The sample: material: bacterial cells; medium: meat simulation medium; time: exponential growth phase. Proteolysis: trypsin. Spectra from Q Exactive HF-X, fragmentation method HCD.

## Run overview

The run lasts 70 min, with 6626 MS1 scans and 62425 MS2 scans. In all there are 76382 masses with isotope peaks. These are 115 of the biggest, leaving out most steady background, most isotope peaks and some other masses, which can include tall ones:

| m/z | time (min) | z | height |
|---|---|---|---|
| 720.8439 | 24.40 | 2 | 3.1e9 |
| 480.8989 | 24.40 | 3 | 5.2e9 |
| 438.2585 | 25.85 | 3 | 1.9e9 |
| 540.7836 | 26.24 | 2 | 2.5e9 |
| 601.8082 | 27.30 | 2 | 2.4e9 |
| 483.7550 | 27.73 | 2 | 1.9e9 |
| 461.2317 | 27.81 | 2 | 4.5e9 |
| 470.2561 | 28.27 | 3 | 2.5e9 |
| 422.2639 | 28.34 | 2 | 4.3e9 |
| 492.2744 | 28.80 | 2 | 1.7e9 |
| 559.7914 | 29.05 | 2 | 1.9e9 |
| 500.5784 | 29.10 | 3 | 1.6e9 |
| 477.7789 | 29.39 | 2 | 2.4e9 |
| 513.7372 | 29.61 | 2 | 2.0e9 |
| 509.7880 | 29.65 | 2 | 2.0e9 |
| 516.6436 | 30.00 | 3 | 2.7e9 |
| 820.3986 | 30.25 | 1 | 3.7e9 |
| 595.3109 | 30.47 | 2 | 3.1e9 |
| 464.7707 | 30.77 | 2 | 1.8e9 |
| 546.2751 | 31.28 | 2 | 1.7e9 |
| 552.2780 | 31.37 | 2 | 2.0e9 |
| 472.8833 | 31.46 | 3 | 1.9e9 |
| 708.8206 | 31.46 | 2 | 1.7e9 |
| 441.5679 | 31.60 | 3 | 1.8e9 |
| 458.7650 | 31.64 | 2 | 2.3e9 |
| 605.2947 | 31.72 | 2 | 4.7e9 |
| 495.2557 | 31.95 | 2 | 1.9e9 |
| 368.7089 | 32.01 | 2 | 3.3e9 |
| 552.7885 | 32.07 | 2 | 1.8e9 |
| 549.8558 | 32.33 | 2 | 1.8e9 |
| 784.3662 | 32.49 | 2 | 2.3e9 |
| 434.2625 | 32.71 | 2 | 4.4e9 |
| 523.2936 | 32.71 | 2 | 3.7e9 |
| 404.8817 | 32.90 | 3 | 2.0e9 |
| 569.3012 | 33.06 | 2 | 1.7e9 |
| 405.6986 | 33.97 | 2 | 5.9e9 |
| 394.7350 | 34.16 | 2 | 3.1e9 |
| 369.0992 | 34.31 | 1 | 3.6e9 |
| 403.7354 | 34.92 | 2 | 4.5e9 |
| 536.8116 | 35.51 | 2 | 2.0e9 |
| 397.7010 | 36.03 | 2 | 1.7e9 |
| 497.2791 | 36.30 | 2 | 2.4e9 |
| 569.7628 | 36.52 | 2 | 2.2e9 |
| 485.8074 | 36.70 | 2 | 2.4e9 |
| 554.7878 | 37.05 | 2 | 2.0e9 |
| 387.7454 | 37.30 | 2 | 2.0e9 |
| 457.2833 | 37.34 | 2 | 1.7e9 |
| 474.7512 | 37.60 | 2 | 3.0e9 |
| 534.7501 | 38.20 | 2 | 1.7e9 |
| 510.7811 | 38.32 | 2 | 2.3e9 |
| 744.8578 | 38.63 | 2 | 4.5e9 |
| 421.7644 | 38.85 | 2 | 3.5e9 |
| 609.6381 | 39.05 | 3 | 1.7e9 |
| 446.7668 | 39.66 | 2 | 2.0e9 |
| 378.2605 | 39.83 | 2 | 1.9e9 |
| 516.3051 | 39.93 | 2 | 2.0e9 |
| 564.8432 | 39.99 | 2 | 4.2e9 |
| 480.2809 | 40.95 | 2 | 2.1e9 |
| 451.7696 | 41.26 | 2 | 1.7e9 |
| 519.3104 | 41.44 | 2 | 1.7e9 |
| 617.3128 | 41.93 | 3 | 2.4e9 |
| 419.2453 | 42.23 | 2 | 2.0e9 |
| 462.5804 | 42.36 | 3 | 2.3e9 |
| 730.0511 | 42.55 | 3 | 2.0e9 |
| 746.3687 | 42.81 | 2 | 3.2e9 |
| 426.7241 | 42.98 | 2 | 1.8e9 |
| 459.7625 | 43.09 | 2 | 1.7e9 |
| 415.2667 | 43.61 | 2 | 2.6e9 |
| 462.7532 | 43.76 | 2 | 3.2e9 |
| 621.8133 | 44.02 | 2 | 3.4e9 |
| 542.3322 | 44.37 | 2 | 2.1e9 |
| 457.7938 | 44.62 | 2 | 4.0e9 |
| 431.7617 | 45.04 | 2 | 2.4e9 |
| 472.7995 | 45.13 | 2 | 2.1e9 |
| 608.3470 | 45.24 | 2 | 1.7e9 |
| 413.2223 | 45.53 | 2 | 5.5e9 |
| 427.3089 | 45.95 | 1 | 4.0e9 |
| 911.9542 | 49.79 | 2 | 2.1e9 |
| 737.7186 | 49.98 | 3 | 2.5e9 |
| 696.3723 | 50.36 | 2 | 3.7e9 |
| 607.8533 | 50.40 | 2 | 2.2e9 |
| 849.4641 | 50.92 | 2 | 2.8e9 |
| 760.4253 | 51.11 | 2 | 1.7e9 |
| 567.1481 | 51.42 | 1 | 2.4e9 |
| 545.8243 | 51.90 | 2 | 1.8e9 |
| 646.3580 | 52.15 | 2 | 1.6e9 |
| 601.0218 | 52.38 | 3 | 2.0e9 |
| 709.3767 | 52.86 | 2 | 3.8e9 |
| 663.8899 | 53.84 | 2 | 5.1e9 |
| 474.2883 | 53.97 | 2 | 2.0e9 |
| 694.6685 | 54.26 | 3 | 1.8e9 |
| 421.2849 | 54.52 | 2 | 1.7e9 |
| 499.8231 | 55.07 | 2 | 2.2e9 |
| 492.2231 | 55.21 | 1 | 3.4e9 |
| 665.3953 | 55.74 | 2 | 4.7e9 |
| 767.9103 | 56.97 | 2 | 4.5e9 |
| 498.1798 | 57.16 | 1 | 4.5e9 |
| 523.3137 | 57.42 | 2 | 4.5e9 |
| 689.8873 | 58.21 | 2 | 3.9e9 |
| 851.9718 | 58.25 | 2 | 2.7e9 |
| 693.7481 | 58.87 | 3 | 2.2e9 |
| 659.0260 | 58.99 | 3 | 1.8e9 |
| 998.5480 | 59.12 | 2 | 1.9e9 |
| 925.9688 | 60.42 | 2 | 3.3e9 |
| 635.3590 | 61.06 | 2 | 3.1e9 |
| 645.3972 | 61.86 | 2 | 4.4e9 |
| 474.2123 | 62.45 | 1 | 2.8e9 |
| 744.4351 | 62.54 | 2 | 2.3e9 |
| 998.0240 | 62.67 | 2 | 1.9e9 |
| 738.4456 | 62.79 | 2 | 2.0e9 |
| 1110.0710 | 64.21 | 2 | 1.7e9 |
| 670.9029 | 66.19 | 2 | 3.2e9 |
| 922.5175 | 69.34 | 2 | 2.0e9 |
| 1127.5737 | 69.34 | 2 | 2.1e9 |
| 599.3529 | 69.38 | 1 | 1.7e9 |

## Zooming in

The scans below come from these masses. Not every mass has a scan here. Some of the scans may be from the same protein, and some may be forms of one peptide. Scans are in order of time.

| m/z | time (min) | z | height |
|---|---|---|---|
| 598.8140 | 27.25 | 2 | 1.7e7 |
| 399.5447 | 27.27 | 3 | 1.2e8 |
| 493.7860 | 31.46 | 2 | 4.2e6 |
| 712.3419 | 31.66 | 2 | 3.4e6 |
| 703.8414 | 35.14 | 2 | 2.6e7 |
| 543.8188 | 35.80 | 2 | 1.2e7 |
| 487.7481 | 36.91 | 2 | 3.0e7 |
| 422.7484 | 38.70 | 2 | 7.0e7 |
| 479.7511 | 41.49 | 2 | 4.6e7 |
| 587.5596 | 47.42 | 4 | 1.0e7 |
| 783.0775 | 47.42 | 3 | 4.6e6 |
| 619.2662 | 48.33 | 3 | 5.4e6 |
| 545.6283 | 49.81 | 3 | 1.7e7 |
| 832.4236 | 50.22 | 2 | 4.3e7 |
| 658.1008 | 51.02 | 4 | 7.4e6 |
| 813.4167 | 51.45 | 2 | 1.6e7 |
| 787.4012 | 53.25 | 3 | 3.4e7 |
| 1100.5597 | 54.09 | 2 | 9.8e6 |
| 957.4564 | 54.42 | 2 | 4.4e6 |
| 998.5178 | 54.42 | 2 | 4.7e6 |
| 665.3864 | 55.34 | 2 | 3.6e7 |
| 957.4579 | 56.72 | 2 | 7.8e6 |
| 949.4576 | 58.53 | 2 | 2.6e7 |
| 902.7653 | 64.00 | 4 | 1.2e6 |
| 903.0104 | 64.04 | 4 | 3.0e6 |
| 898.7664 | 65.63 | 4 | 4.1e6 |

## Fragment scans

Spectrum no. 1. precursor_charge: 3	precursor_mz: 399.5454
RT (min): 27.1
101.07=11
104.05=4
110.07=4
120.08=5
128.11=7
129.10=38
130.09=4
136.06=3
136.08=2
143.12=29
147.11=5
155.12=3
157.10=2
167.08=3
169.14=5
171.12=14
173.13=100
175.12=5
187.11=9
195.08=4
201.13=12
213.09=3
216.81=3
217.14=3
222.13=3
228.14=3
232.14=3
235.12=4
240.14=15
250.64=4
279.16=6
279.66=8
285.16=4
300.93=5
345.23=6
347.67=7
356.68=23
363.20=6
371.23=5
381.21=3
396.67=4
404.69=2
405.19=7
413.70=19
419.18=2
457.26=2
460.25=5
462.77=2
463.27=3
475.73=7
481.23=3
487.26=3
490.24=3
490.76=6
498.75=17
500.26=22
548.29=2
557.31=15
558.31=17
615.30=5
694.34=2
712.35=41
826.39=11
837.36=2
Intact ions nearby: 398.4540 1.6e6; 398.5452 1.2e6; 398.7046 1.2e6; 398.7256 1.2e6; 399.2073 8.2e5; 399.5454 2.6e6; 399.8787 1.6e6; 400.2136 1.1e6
Putative IDs:
- TVGLNPDHSTR, very strong, 99%
Fragment ions: 110.07 immonium H, 129.10 int VG-CO, 143.12 int GL-CO, 157.10 int VG, 171.12 int GL, 173.13 a2, 175.12 y1, 201.13 b2, 213.09 int PD, 228.14 int LN, 240.14 b3-H2O, 250.64 y4++, 285.16 int GLN, 347.67 y6-H2O++, 356.68 y6++, 363.20 y3, 404.69 y7-H2O++, 405.19 y7-NH3++, 413.70 y7++, 490.24 y9-NH3++, 498.75 y9++, 500.26 y4, 548.29 y10++, 694.34 y6-H2O, 712.35 y6, 826.39 y7

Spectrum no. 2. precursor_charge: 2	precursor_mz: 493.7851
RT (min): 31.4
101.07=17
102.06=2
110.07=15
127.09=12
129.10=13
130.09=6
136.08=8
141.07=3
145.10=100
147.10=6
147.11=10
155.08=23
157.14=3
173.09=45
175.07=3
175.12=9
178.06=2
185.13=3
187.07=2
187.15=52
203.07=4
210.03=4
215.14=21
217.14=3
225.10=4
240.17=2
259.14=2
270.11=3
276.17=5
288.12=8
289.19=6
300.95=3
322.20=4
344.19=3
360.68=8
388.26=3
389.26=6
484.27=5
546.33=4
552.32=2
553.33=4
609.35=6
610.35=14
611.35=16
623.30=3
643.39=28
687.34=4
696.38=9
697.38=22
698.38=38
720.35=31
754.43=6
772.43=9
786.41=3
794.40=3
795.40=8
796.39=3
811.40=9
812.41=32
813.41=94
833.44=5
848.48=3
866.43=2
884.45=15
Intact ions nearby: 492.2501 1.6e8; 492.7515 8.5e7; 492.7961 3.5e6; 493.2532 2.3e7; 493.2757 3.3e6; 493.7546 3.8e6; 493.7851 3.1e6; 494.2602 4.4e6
Putative IDs: unknown

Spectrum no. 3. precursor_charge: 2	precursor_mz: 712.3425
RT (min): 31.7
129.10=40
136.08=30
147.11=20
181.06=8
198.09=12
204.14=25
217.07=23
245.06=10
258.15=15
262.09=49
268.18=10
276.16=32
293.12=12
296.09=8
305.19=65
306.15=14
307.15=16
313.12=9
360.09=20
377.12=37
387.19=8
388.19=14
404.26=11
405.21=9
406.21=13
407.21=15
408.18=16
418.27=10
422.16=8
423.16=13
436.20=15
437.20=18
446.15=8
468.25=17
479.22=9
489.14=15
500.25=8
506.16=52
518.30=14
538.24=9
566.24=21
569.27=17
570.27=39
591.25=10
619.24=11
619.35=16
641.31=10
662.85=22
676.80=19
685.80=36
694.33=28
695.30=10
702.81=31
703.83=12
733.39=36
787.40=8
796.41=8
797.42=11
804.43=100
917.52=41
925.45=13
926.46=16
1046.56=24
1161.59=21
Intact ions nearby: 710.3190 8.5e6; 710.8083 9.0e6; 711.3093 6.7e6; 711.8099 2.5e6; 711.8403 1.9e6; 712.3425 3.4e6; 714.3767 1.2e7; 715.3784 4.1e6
Putative IDs:
- M[+15.9949]NDEIANTNVTGK with an M+1 precursor, very strong, 99%
Fragment ions: 129.10 y1-H2O, 147.11 y1, 198.09 b2-CH4SO, 204.14 y2, 258.15 int VTG, 262.09 b2, 305.19 y3, 313.12 b3-CH4SO, 360.09 b3-NH3, 377.12 b3, 404.26 y4, 489.14 b4-NH3, 506.16 b4, 518.30 y5, 591.25 a5, 619.24 b5, 619.35 y6, 733.39 y7, 787.40 y8-NH3, 804.43 y8, 917.52 y9, 1046.56 y10, 1161.59 y11

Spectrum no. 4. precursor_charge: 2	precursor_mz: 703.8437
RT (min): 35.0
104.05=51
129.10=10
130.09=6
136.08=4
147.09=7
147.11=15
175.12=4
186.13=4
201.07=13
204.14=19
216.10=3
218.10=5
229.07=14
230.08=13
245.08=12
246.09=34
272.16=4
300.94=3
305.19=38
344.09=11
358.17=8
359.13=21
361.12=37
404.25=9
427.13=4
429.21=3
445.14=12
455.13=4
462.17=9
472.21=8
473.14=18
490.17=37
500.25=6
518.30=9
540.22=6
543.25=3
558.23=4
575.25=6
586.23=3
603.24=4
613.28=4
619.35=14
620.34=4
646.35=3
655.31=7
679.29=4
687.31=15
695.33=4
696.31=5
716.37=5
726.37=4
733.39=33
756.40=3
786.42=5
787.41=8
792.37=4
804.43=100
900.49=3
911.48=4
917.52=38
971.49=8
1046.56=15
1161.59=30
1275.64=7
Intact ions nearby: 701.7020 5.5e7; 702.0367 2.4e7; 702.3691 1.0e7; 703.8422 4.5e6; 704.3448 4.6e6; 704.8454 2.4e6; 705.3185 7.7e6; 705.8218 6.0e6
Putative IDs:
- MNDEIANTNVTGK, very strong, 99%
Fragment ions: 104.05 immonium M, 129.10 y1-H2O, 130.09 y1-NH3, 147.11 y1, 186.13 y2-H2O, 204.14 y2, 216.10 int NT, 218.10 a2, 229.07 b2-NH3, 230.08 int ND, 245.08 int DE, 246.09 b2, 305.19 y3, 344.09 b3-NH3, 358.17 int DEI, 359.13 int NDE, 361.12 b3, 404.25 y4, 462.17 a4, 472.21 int NDEI, 473.14 b4-NH3, 490.17 b4, 518.30 y5, 586.23 b5-NH3, 619.35 y6, 695.33 parent-NH3++, 716.37 y7-NH3, 733.39 y7, 786.42 y8-H2O, 787.41 y8-NH3, 804.43 y8, 900.49 y9-NH3, 917.52 y9, 1046.56 y10, 1161.59 y11, 1275.64 y12

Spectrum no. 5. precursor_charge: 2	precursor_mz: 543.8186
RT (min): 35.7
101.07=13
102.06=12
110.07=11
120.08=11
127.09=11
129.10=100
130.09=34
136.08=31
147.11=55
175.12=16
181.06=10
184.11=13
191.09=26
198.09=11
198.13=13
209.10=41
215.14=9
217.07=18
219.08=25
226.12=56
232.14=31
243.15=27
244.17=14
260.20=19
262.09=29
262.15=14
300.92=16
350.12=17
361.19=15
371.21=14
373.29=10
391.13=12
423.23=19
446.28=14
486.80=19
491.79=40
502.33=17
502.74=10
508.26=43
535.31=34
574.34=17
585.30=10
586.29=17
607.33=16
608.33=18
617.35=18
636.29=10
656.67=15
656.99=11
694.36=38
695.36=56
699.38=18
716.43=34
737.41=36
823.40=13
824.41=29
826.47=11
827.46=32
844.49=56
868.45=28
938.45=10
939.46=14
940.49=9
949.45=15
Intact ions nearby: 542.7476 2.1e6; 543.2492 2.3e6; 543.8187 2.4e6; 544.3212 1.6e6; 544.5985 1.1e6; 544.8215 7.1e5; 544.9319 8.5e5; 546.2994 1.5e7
Putative IDs:
- NKQVDELLK, very strong, 99%
Fragment ions: 101.07 immonium Q, 102.06 immonium E, 129.10 y1-H2O, 130.09 y1-NH3, 147.11 y1, 226.12 b2-NH3, 243.15 b2, 260.20 y2, 371.21 b3, 373.29 y3, 486.80 y8++, 502.33 y4, 535.31 parent-NH3++, 617.35 y5, 716.43 y6, 826.47 y7-H2O, 827.46 y7-NH3, 844.49 y7
Likely co-fragmented peptide: M[+15.9949]NESVFEGR (2+), giving 175.12 y1, 232.14 y2, 262.09 b2, 361.19 y3, 391.13 b3, 508.26 y4, 607.33 y5, 694.36 y6

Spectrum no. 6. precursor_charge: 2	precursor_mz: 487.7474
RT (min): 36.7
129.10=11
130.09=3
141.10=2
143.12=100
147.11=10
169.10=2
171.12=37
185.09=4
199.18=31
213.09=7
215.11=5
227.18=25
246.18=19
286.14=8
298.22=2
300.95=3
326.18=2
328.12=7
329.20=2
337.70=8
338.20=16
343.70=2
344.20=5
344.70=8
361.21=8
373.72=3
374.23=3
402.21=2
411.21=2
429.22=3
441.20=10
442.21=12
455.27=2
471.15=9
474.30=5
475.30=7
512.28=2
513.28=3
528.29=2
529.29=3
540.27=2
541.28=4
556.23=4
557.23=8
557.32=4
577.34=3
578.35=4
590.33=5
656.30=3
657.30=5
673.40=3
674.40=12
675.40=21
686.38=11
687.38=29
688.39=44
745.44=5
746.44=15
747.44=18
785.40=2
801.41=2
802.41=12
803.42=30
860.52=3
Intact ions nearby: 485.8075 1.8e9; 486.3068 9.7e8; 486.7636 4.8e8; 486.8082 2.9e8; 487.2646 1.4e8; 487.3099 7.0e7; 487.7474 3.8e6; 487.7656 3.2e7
Putative IDs:
- IGVM[+15.9949]YYGR, weak, 60%
Fragment ions: 143.12 a2, 171.12 b2

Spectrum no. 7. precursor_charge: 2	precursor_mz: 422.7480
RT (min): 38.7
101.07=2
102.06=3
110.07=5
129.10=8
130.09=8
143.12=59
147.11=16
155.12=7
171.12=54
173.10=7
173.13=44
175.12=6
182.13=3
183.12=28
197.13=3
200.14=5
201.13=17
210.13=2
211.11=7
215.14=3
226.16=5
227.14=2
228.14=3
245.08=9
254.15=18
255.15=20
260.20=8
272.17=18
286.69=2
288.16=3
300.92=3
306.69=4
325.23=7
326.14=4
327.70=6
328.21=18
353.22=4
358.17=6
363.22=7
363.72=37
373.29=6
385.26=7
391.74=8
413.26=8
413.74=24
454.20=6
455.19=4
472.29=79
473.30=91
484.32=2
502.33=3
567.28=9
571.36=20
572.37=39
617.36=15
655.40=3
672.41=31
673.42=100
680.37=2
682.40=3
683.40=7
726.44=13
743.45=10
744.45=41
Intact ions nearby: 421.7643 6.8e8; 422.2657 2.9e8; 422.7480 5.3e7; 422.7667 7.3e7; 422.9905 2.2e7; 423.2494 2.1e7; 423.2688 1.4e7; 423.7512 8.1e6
Compared with scan 5, this peptide measures about 242.14 Da lighter. Recurring here: that scan's y1, y2, y3, y4 and y5.
Putative IDs:
- QVDELLK, strong, 90%
Fragment ions: 101.07 a1, 102.06 immonium E, 129.10 y1-H2O, 130.09 y1-NH3, 147.11 y1, 200.14 a2, 210.13 b2-H2O, 211.11 b2-NH3, 228.14 b2, 260.20 y2, 326.14 b3-NH3, 373.29 y3, 413.74 parent-H2O++, 454.20 b4-H2O, 455.19 b4-NH3, 484.32 y4-H2O, 502.33 y4, 567.28 b5-H2O, 617.36 y5, 680.37 b6-H2O
Likely co-fragmented peptide: VATVSLPR (2+), giving 171.12 b2, 175.12 y1, 385.26 y3, 472.29 y4, 571.36 y5, 672.41 y6, 743.45 y7

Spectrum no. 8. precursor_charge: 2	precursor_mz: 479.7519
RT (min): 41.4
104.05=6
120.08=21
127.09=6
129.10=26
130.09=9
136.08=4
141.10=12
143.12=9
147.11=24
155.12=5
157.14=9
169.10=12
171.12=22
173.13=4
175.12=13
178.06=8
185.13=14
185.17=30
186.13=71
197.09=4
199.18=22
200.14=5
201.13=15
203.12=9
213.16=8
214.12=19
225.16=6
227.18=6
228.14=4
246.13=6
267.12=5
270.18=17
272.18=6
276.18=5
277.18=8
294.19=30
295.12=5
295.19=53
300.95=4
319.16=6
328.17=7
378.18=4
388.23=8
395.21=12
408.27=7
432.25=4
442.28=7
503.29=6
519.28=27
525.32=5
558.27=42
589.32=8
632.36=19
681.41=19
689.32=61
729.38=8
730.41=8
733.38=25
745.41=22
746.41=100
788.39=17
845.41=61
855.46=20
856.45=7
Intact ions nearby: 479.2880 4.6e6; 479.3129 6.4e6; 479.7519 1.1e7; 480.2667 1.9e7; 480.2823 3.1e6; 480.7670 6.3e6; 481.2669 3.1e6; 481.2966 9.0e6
Putative IDs:
- IGVMYYGR, very strong, 99%
Fragment ions: 104.05 immonium M, 136.08 immonium Y, 143.12 a2, 171.12 b2, 175.12 y1, 270.18 b3, 378.18 y3-NH3, 395.21 y3, 558.27 y4, 689.32 y5, 788.39 y6, 845.41 y7
Likely co-fragmented peptide: LLTEALGDK (2+), giving 147.11 y1, 227.18 b2, 319.16 y3, 432.25 y4, 503.29 y5, 733.38 y7

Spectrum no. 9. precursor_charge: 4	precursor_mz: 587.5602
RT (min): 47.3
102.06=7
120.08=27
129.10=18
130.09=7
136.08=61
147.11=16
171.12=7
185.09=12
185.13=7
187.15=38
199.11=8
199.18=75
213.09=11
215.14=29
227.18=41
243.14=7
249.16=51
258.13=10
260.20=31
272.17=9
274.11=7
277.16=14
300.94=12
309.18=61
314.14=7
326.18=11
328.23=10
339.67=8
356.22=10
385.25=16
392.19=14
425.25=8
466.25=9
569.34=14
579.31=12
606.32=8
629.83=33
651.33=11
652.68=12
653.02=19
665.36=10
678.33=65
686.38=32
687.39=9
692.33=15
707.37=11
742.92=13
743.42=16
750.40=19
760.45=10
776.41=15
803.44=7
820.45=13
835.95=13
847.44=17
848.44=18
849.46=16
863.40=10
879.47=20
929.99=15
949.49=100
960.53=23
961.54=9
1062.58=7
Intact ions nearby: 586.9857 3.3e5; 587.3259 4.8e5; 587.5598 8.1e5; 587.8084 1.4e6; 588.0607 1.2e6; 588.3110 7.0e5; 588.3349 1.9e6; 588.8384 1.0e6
Putative IDs:
- LYDPTSGEIIFQDKEVHDIK, very strong, 99%
Fragment ions: 102.06 immonium E, 120.08 immonium F, 129.10 y1-H2O, 130.09 y1-NH3, 136.08 immonium Y, 147.11 y1, 249.16 a2, 260.20 y2, 274.11 int SGE, 277.16 b2, 314.14 int DPT, 356.22 int EII, 392.19 b3, 629.83 y10++, 652.68 y17+++, 653.02 y17+++ isotope, 686.38 y11++, 742.92 y12++, 743.42 y12++ isotope, 835.95 y14++, 879.47 y15++, 929.99 y16++

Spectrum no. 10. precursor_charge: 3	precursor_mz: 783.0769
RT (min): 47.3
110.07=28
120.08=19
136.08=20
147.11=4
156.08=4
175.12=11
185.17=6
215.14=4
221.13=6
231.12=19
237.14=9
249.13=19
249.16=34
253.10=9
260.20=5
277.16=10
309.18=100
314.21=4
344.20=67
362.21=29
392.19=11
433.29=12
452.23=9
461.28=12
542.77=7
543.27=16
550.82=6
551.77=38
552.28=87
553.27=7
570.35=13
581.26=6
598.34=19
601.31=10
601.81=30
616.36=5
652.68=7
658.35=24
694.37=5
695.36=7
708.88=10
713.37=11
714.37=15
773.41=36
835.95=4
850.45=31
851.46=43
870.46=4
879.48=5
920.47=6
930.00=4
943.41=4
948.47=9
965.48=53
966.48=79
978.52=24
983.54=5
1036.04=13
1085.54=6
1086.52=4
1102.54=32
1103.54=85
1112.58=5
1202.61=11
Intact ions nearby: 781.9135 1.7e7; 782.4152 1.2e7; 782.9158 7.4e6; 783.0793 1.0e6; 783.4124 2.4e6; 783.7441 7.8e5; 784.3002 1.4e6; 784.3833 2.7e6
Same neutral mass as scan 9, at another charge and at about the same time. Recurring here: scan 9's b2, b3, y1, y2, y14++, y15++, y16++ and y17+++.
Putative IDs:
- LYDPTSGEIIFQDKEVHDIK, strong, 90%
Fragment ions: 110.07 immonium H, 120.08 immonium F, 136.08 immonium Y, 147.11 y1, 249.16 a2, 260.20 y2, 277.16 b2, 392.19 b3, 652.68 y17+++, 835.95 y14++, 870.46 y15-H2O++, 879.48 y15++, 930.00 y16++, 978.52 y17++, 983.54 y8, 1036.04 y18++

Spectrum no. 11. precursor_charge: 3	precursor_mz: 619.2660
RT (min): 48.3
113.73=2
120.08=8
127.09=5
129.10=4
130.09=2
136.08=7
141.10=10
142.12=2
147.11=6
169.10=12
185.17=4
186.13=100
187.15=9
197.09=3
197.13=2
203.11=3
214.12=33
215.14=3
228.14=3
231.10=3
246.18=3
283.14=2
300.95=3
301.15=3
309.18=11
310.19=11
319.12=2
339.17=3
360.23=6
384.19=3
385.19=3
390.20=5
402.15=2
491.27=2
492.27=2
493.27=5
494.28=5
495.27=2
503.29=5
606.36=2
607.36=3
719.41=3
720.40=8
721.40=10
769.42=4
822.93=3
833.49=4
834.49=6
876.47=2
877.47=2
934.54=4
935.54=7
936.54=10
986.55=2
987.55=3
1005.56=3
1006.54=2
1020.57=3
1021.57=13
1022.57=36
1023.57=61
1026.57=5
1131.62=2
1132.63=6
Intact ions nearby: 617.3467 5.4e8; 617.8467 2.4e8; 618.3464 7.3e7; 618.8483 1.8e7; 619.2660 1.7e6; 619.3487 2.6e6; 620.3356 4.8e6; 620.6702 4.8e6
Putative IDs: not identified

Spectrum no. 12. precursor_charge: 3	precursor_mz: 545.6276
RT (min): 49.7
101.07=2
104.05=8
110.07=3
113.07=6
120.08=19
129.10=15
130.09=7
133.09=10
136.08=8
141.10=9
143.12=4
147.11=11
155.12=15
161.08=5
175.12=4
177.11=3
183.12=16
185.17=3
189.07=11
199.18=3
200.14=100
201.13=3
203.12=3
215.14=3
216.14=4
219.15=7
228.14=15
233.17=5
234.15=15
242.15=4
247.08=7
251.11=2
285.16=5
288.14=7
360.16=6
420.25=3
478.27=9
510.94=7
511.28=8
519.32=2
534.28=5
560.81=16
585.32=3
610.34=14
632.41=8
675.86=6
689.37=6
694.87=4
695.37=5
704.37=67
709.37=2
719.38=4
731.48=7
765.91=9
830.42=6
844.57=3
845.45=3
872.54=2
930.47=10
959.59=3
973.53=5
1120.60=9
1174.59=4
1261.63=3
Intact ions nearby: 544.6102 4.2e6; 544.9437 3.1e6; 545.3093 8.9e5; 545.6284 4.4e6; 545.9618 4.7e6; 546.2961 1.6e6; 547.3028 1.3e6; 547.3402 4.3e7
Putative IDs:
- NIGMVFQRPNPFSK, very strong, 99%
Fragment ions: 101.07 immonium Q, 104.05 immonium M, 120.08 immonium F, 129.10 y1-H2O, 130.09 y1-NH3, 147.11 y1, 161.08 int GM-CO, 189.07 int GM, 200.14 a2, 216.14 y2-H2O, 228.14 b2, 234.15 y2, 285.16 b3, 288.14 int GMV, 478.27 y4, 560.81 y9++, 610.34 y10++, 675.86 y11++, 689.37 y6, 695.37 y12-H2O++, 704.37 y12++, 973.53 y8, 1120.60 y9

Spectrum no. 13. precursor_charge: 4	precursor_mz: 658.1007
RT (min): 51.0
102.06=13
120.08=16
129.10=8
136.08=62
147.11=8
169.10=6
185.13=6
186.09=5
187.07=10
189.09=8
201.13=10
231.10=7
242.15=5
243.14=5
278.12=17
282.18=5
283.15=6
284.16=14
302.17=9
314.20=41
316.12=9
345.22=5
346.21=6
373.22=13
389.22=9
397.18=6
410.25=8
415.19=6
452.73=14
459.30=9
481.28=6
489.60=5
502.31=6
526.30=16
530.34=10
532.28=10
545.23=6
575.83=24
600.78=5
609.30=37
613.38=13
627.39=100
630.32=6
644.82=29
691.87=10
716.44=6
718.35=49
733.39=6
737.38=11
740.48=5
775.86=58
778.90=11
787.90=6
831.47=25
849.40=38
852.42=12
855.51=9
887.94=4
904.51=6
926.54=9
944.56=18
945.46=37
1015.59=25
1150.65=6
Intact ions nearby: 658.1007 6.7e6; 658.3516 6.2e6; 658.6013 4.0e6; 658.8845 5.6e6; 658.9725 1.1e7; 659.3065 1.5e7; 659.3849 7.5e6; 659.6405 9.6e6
Putative IDs:
- LREITPGHFVYC[+57.0215]TEADIPALQAK, very strong, 99%
Fragment ions: 102.06 immonium E, 120.08 immonium F, 129.10 y1-H2O, 136.08 immonium Y, 147.11 y1, 169.10 int PA, 185.13 int AL, 187.07 int AD, 201.13 y2-NH3, 231.10 int TE, 242.15 int LQ, 243.14 int EI, 282.18 int IPA, 302.17 b8+++, 314.20 y6++, 316.12 int EAD, 346.21 y3, 410.25 int PALQ, 459.30 y4, 481.28 int PALQA, 526.30 b9++, 530.34 y5, 575.83 b10++, 627.39 y6, 737.38 b12++, 740.48 y7, 778.90 b13-H2O++, 787.90 b13++, 852.42 b14++, 855.51 y8, 887.94 b15++, 904.51 b8, 926.54 y9, 945.46 b16++, 1150.65 b10
Likely co-fragmented peptide: TSLAIDTILNQK (2+), giving 189.09 b2, 373.22 b4, 389.22 y3, 502.31 y4, 716.44 y6, 831.47 y7, 944.56 y8, 1015.59 y9

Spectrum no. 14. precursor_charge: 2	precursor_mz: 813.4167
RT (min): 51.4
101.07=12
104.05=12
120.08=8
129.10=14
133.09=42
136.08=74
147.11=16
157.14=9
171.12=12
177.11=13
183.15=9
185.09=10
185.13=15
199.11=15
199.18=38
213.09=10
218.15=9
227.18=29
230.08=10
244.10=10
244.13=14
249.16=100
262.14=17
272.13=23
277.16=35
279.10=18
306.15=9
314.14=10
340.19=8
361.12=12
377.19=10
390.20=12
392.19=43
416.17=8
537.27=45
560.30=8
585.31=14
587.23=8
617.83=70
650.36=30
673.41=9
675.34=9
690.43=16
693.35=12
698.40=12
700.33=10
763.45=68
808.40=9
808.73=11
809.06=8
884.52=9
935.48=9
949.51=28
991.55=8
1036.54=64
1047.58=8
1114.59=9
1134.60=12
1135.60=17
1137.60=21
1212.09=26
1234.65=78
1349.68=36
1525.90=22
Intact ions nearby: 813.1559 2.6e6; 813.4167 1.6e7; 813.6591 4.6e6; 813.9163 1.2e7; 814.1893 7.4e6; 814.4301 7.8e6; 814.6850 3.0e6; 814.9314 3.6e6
Against scan 10, the neutral mass is about 721.39 Da lighter. Recurring here: scan 10's b2, b3 and y1. Shifted by that mass, divided by the ion's charge: scan 10's y8 to 262.14 (y2 here), y17++ to 617.83 (y11++ here), y18++ to 675.34 (y12++ here).
Putative IDs:
- LYDPTSGEIIFQDK, very strong, 99%
Fragment ions: 101.07 immonium Q, 120.08 immonium F, 129.10 y1-H2O, 136.08 immonium Y, 147.11 y1, 171.12 int PT-CO, 185.09 int DP-CO, 199.11 int PT, 199.18 int II-CO, 213.09 int DP, 227.18 int II, 244.10 int QD, 244.13 y2-H2O, 249.16 a2, 262.14 y2, 277.16 b2, 279.10 int YD, 314.14 int DPT, 390.20 y3, 392.19 b3, 537.27 y4, 560.30 y10-H2O++, 617.83 y11++, 650.36 y5, 675.34 y12++, 763.45 y6, 949.51 y8, 1036.54 y9, 1137.60 y10, 1234.65 y11, 1349.68 y12

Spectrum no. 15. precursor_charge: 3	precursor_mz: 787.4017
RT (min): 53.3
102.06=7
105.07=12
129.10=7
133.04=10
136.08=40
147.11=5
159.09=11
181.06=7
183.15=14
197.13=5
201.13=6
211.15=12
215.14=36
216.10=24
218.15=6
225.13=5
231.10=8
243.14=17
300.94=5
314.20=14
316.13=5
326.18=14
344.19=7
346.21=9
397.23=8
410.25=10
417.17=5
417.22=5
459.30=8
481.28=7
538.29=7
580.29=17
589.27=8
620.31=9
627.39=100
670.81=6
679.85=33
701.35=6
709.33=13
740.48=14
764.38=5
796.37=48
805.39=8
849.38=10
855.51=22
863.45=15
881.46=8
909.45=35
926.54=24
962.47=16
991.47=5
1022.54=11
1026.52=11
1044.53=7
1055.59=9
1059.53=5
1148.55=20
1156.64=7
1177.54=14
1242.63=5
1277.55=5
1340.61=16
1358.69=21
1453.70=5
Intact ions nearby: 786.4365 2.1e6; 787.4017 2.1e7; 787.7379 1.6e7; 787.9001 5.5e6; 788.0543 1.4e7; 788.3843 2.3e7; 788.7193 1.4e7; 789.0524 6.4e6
Compared with scan 13, this peptide measures about 269.19 Da lighter. Recurring here: that scan's y1, y3, y4, y6, y6++, y7, y8 and y9. Shifted by that mass: scan 13's b10 to 881.46 (b8 here).
Putative IDs:
- EITPGHFVYC[+57.0215]TEADIPALQAK, very strong, 98%
Fragment ions: 102.06 a1, 129.10 y1-H2O, 133.04 immonium C(cam), 136.08 immonium Y, 147.11 y1, 183.15 int IP-CO, 201.13 y2-NH3, 211.15 int IP, 215.14 a2, 218.15 y2, 225.13 b2-H2O, 231.10 int TE, 243.14 b2, 314.20 y6++, 326.18 b3-H2O, 344.19 b3, 346.21 y3, 410.25 int PALQ, 459.30 y4, 481.28 int PALQA, 538.29 int PGHFV, 627.39 y6, 701.35 int PGHFVY, 740.48 y7, 764.38 b7-H2O, 855.51 y8, 863.45 b8-H2O, 881.46 b8, 926.54 y9, 1026.52 b9-H2O, 1044.53 b9, 1055.59 y10, 1059.53 y19++, 1156.64 y11
Likely co-fragmented peptide: SQPLWLNDGWTEK (2+), giving 216.10 b2, 620.31 y5, 849.38 y7, 962.47 y8, 1148.55 y9, 1358.69 y11

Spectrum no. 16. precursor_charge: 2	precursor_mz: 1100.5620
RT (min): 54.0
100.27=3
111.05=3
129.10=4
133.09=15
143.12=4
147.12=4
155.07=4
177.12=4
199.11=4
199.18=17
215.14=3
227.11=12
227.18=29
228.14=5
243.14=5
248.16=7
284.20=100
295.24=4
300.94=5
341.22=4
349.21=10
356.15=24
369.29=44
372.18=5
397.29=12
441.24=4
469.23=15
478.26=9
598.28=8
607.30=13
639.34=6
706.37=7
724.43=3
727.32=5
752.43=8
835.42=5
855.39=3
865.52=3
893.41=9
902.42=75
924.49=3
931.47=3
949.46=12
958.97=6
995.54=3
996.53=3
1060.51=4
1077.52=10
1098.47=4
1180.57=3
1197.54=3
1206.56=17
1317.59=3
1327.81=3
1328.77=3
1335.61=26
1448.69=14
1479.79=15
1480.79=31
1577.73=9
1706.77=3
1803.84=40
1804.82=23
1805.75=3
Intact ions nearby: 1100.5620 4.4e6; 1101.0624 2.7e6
Putative IDs:
- LLGLPEEIEEQNEVEETTK, very strong, 99%
Fragment ions: 129.10 y1-H2O, 147.12 y1, 199.18 a2, 215.14 int EI-CO, 227.11 int PE, 227.18 b2, 243.14 int EI, 248.16 y2, 284.20 b3, 349.21 y3, 356.15 int PEE, 369.29 a4, 372.18 int EEI, 397.29 b4, 469.23 int LPEE, 478.26 y4, 598.28 int PEEIE, 607.30 y5, 706.37 y6, 724.43 a7, 727.32 int PEEIEE, 752.43 b7, 835.42 y7, 865.52 b8, 893.41 y15-H2O++, 902.42 y15++, 949.46 y8, 958.97 y16++, 1077.52 y9, 1206.56 y10, 1317.59 y11-H2O, 1335.61 y11, 1448.69 y12, 1577.73 y13, 1706.77 y14, 1803.84 y15

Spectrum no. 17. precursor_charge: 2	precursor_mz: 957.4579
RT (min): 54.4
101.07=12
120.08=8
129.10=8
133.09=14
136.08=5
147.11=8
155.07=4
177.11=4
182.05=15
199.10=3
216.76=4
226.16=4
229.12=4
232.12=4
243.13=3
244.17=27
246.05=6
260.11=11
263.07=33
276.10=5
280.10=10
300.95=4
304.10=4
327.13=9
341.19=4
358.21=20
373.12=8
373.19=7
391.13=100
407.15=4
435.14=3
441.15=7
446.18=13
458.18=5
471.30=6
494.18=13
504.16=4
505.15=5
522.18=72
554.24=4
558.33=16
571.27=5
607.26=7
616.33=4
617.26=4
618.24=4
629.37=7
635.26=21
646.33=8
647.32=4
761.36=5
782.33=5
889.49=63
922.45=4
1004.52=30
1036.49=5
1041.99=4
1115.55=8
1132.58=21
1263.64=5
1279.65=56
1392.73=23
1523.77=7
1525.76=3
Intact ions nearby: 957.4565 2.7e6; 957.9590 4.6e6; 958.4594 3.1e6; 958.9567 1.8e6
Putative IDs:
- DM[+15.9949]QMIFQDPYASLNPK, very strong, 99%
Fragment ions: 101.07 immonium Q, 120.08 immonium F, 129.10 y1-H2O, 136.08 immonium Y, 147.11 y1, 226.16 y2-H2O, 232.12 int QM-CO, 244.17 y2, 260.11 int QM, 263.07 b2, 276.10 int M[+15.9949]Q, 327.13 b3-CH4SO, 341.19 y3-NH3, 358.21 y3, 373.12 b3-H2O, 373.19 int QMI, 391.13 b3, 407.15 int M[+15.9949]QM, 458.18 b4-CH4SO, 471.30 y4, 494.18 a4, 504.16 b4-H2O, 505.15 b4-NH3, 522.18 b4, 558.33 y5, 607.26 a5, 617.26 b5-H2O, 629.37 y6, 635.26 b5, 782.33 b6, 889.49 y8, 1004.52 y9, 1115.55 y10-NH3, 1132.58 y10, 1279.65 y11, 1392.73 y12, 1523.77 y13

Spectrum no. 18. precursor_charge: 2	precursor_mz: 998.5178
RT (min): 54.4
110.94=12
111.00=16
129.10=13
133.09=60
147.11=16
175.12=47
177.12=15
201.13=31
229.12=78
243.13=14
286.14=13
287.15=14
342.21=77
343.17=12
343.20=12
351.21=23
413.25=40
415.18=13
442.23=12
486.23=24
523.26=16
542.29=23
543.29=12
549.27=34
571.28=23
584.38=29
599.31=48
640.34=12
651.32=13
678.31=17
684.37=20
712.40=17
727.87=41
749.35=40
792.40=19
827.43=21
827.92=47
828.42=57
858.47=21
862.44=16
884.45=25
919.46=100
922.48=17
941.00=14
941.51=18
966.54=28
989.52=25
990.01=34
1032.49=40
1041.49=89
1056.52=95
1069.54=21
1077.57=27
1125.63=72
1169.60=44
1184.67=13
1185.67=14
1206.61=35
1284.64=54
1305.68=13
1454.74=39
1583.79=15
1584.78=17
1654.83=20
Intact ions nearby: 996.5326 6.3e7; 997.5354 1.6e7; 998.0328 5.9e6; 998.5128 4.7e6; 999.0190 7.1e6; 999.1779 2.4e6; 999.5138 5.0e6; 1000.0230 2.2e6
Putative IDs:
- DLIAEGIDIHGLAESTADR, very strong, 99%
Fragment ions: 175.12 y1, 201.13 a2, 229.12 b2, 286.14 int GID, 342.21 b3, 413.25 b4, 415.18 int EGID, 542.29 b5, 549.27 y5, 599.31 b6, 678.31 y6, 712.40 b7, 727.87 y14++, 749.35 y7, 792.40 y15++, 827.43 b8, 827.92 y16++, 828.42 y16++ isotope, 862.44 y8, 884.45 y17++, 919.46 y9, 941.00 y18++, 989.52 parent-H2O++, 990.01 parent-NH3++, 1056.52 y10, 1077.57 b10, 1169.60 y11, 1284.64 y12, 1454.74 y14, 1583.79 y15, 1584.78 y15 isotope, 1654.83 y16

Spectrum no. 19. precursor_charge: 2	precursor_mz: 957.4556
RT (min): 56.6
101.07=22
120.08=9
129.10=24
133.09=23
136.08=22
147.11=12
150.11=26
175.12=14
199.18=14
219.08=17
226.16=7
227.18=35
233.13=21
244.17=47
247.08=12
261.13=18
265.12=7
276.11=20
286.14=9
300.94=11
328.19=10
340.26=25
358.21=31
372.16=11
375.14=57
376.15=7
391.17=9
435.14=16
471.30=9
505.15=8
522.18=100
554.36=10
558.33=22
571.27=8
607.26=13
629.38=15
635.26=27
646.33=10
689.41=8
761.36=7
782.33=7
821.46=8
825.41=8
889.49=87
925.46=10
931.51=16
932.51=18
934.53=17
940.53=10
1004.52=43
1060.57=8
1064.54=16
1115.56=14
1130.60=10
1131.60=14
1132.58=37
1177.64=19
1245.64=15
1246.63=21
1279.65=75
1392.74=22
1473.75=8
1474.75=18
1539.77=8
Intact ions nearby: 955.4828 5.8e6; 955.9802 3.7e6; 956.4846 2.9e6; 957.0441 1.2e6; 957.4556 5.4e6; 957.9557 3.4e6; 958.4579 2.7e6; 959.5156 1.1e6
Same precursor as scan 17, but 2 min later. A modification may sit on another residue here, which would move the fragments between the two sites. Recurring here: scan 17's y3, y4, y5, y8, y9, y10, y11 and y12.
Putative IDs:
- DMQM[+15.9949]IFQDPYASLNPK, very strong, 99%
Fragment ions: 101.07 immonium Q, 120.08 immonium F, 129.10 y1-H2O, 136.08 immonium Y, 147.11 y1, 219.08 a2, 226.16 y2-H2O, 233.13 int M[+15.9949]I-CO, 244.17 y2, 247.08 b2, 261.13 int M[+15.9949]I, 276.11 int QM[+15.9949], 358.21 y3, 375.14 b3, 391.17 int FQD, 471.30 y4, 505.15 b4-NH3, 522.18 b4, 558.33 y5, 571.27 b5-CH4SO, 607.26 a5, 635.26 b5, 646.33 int PYASLN, 782.33 b6, 825.41 y14-H2O++, 889.49 y8, 925.46 parent-CH4SO++, 1004.52 y9, 1115.56 y10-NH3, 1132.58 y10, 1279.65 y11, 1392.74 y12, 1539.77 y13
Likely co-fragmented peptide: ILLVDIDAQGNATSGLGVR (2+), giving 175.12 y1, 227.18 b2, 340.26 b3, 554.36 b5, 689.41 y7, 931.51 y10, 1130.60 y12, 1245.64 y13, 1473.75 y15

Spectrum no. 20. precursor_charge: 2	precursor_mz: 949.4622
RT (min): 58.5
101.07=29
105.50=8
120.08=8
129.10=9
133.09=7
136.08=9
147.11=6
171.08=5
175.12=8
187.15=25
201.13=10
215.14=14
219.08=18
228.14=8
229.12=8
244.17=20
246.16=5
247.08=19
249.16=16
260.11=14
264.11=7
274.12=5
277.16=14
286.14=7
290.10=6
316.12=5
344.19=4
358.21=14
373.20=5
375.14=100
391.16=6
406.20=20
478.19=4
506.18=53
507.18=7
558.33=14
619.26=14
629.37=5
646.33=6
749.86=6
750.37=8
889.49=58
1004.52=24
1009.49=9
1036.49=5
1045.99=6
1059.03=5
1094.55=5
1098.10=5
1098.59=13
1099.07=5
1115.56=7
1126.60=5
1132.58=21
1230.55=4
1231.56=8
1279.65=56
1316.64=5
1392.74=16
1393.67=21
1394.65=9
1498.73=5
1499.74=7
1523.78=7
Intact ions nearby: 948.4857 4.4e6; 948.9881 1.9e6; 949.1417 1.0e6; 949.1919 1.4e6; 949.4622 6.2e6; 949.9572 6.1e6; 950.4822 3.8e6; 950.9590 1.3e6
Relative to scan 19, this peptide measures about 15.99 Da lighter. Shared peaks include that scan's y2, y3, y5, y8, y9, y10, y11 and y12. Shifted by that mass: scan 19's b4 to 506.18, b5 to 619.26, y13 to 1523.78.
Putative IDs:
- DMQMIFQDPYASLNPK, very strong, 99%
Fragment ions: 101.07 immonium Q, 120.08 immonium F, 129.10 y1-H2O, 136.08 immonium Y, 147.11 y1, 201.13 int SL, 219.08 a2, 228.14 int LN, 244.17 y2, 247.08 b2, 260.11 int MQ, 358.21 y3, 373.20 int QMI, 375.14 b3, 478.19 a4, 506.18 b4, 558.33 y5, 619.26 b5, 629.37 y6, 646.33 int PYASLN, 889.49 y8, 1004.52 y9, 1115.56 y10-NH3, 1132.58 y10, 1279.65 y11, 1392.74 y12, 1523.78 y13

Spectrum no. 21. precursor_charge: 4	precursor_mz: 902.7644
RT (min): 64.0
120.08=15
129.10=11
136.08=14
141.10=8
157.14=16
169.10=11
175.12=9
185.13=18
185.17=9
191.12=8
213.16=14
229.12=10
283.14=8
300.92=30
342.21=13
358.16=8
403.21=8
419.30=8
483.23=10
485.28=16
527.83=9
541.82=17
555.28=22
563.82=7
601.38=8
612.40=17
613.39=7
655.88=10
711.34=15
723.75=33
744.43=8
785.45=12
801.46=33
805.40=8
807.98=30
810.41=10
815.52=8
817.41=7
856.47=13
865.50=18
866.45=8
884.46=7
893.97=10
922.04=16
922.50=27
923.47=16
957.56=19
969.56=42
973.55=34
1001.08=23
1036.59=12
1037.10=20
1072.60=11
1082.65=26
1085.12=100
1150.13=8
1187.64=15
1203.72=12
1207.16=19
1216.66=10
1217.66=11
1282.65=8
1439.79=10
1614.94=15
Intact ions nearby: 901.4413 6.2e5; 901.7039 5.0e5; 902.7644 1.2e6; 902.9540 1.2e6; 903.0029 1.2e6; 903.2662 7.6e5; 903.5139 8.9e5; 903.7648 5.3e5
Putative IDs:
- AIAM[+15.9949]KPDILLLDEPASALDPISTSKVEDTLLALK, strong, 90%
Fragment ions: 129.10 y1-H2O, 141.10 int PA-CO, 157.14 a2, 169.10 int PA, 185.13 b2, 229.12 int DI, 342.21 int DIL, 358.16 int LDE, 403.21 b4, 485.28 b9++, 541.82 b10++, 555.28 int PASALD, 655.88 b12++, 723.75 y21+++, 807.98 y15++, 856.47 b8, 865.50 y16++, 922.04 y17++, 957.56 y18++, 969.56 b9, 1001.08 y19++, 1036.59 y20++, 1082.65 b10, 1085.12 y21++, 1187.64 b23-H2O++, 1207.16 y23++, 1439.79 b13, 1614.94 y15

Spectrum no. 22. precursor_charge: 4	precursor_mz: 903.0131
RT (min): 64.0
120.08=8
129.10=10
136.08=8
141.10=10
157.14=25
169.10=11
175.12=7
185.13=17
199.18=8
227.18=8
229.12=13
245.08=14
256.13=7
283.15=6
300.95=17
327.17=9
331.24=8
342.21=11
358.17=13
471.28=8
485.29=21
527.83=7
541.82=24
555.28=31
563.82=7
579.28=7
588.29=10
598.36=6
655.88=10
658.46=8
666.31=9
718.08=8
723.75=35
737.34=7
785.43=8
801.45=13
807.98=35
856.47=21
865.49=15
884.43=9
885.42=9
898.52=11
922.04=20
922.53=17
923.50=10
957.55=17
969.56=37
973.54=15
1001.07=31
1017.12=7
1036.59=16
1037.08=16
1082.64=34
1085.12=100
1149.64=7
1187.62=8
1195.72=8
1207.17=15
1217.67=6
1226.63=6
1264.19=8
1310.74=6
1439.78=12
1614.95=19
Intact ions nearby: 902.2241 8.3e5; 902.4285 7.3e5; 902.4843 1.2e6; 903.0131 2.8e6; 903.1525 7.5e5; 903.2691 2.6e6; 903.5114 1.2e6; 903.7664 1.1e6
Putative IDs:
- AIAM[+15.9949]KPDILLLDEPASALDPISTSKVEDTLLALK with an M+1 precursor, strong, 90%
Fragment ions: 129.10 y1-H2O, 141.10 int PA-CO, 157.14 a2, 169.10 int PA, 185.13 b2, 199.18 int IL-CO, 227.18 int IL, 229.12 int DI, 245.08 int DE, 256.13 int PAS, 327.17 int PASA, 331.24 y3, 342.21 int DIL, 358.17 int LDE, 485.29 b9++, 541.82 b10++, 555.28 int PASALD, 598.36 b11++, 655.88 b12++, 658.46 y6, 723.75 y21+++, 807.98 y15++, 856.47 b8, 865.49 y16++, 898.52 parent-NH3++++, 922.04 y17++, 957.55 y18++, 969.56 b9, 1001.07 y19++, 1036.59 y20++, 1082.64 b10, 1085.12 y21++, 1149.64 y22++, 1195.72 b11, 1207.17 y23++, 1439.78 b13, 1614.95 y15

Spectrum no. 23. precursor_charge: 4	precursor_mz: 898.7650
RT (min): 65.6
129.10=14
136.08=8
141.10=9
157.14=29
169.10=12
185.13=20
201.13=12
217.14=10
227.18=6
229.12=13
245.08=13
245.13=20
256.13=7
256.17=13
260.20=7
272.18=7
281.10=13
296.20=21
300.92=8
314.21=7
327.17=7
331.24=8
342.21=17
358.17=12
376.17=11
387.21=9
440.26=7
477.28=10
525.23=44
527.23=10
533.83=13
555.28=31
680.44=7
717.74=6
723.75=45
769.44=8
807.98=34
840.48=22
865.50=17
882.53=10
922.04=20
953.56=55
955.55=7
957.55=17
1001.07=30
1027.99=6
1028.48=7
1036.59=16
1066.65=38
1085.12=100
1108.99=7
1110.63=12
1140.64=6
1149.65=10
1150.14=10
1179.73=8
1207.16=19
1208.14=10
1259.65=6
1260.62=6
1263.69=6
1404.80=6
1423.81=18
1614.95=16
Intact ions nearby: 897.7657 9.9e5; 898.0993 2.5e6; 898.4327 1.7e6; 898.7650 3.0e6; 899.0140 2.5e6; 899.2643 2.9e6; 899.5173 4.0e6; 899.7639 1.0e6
Against scan 21, the neutral mass is about 16.00 Da lighter. Shared peaks include that scan's y16++, y17++, y18++, y19++, y20++, y21++, y21+++ and y23++. Moved by the same mass, divided by the ion's charge: scan 21's b4 to 387.21, b8 to 840.48, b9 to 953.56, b9++ to 477.28, b10 to 1066.65.
Putative IDs:
- AIAMKPDILLLDEPASALDPISTSKVEDTLLALK, very strong, 99%
Fragment ions: 129.10 y1-H2O, 141.10 int PA-CO, 157.14 a2, 169.10 int PA, 185.13 b2, 201.13 int IS, 227.18 int IL, 229.12 int DI, 245.08 int DE, 256.13 int PAS, 256.17 b3, 260.20 y2, 314.21 y3-NH3, 327.17 int PASA, 331.24 y3, 342.21 int DIL, 358.17 int LDE, 387.21 b4, 440.26 int PASAL, 477.28 b9++, 533.83 b10++, 555.28 int PASALD, 723.75 y21+++, 807.98 y15++, 840.48 b8, 865.50 y16++, 922.04 y17++, 953.56 b9, 957.55 y18++, 1001.07 y19++, 1036.59 y20++, 1066.65 b10, 1085.12 y21++, 1140.64 y22-H2O++, 1179.73 b11, 1207.16 y23++, 1263.69 y24++, 1404.80 y13, 1423.81 b13, 1614.95 y15

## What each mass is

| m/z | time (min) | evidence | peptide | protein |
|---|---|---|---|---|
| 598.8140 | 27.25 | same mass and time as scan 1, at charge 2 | TVGLNPDHSTR | ATP-binding cassette domain-containing protein (A0AAW9JS76) |
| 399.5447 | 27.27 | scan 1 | TVGLNPDHSTR | ATP-binding cassette domain-containing protein (A0AAW9JS76) |
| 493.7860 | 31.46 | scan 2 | unknown | - |
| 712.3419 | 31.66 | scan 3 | M[+15.9949]NDEIANTNVTGK with an M+1 precursor | pstB |
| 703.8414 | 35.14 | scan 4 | MNDEIANTNVTGK | pstB |
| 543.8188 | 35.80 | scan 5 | NKQVDELLK | ATP-binding cassette domain-containing protein (A0AAW9JS76) |
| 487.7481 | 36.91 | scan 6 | IGVM[+15.9949]YYGR (uncertain) | ATP-binding cassette domain-containing protein (A0AAW9JS76), if the peptide is right |
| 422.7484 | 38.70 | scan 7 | QVDELLK | ATP-binding cassette domain-containing protein (A0AAW9JS76) |
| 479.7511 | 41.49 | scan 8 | IGVMYYGR | ATP-binding cassette domain-containing protein (A0AAW9JS76) |
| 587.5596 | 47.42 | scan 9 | LYDPTSGEIIFQDKEVHDIK | ATP-binding cassette domain-containing protein (A0AAW9JS76) |
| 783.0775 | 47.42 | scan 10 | LYDPTSGEIIFQDKEVHDIK | ATP-binding cassette domain-containing protein (A0AAW9JS76) |
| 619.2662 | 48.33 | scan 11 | unknown | - |
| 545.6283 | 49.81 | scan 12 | NIGMVFQRPNPFSK | pstB |
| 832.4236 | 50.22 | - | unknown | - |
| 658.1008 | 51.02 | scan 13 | LREITPGHFVYC[+57.0215]TEADIPALQAK | ATP-binding cassette domain-containing protein (A0AAW9JS76) |
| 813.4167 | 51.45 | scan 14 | LYDPTSGEIIFQDK | ATP-binding cassette domain-containing protein (A0AAW9JS76) |
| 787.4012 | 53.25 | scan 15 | EITPGHFVYC[+57.0215]TEADIPALQAK | ATP-binding cassette domain-containing protein (A0AAW9JS76) |
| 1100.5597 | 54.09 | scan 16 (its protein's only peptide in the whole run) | LLGLPEEIEEQNEVEETTK | MaoC/PaaZ C-terminal domain-containing protein (A0AAW9KDA4) (rests on one peptide) |
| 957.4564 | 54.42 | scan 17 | DM[+15.9949]QMIFQDPYASLNPK | ATP-binding cassette domain-containing protein (A0AAW9JS76) |
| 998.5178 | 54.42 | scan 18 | DLIAEGIDIHGLAESTADR | ATP-binding cassette domain-containing protein (A0AAW9JS76) |
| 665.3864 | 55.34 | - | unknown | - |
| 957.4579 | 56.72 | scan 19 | DMQM[+15.9949]IFQDPYASLNPK | ATP-binding cassette domain-containing protein (A0AAW9JS76) |
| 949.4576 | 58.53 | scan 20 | DMQMIFQDPYASLNPK | ATP-binding cassette domain-containing protein (A0AAW9JS76) |
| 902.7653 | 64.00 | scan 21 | AIAM[+15.9949]KPDILLLDEPASALDPISTSKVEDTLLALK | pstB |
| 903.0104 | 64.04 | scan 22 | AIAM[+15.9949]KPDILLLDEPASALDPISTSKVEDTLLALK with an M+1 precursor | pstB |
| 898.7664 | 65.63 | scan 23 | AIAMKPDILLLDEPASALDPISTSKVEDTLLALK | pstB |

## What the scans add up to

- Scans 1, 5, 7, 8, 9, 10, 13, 14, 15, 17, 18, 19 and 20: 10 peptides of ATP-binding cassette domain-containing protein (RAK27_07300, A0AAW9JS76). These scans cover residues 61-80, 91-106, 111-149, 224-231 and 285-307 of its 313 residues. Scan 6 may belong here too.
- Scans 3, 4, 12, 21, 22 and 23: 3 peptides of Phosphate ABC transporter ATP-binding protein PstB (pstB, A0AAW9K3H2). These scans cover residues 57-69, 90-103 and 165-198 of its 255 residues.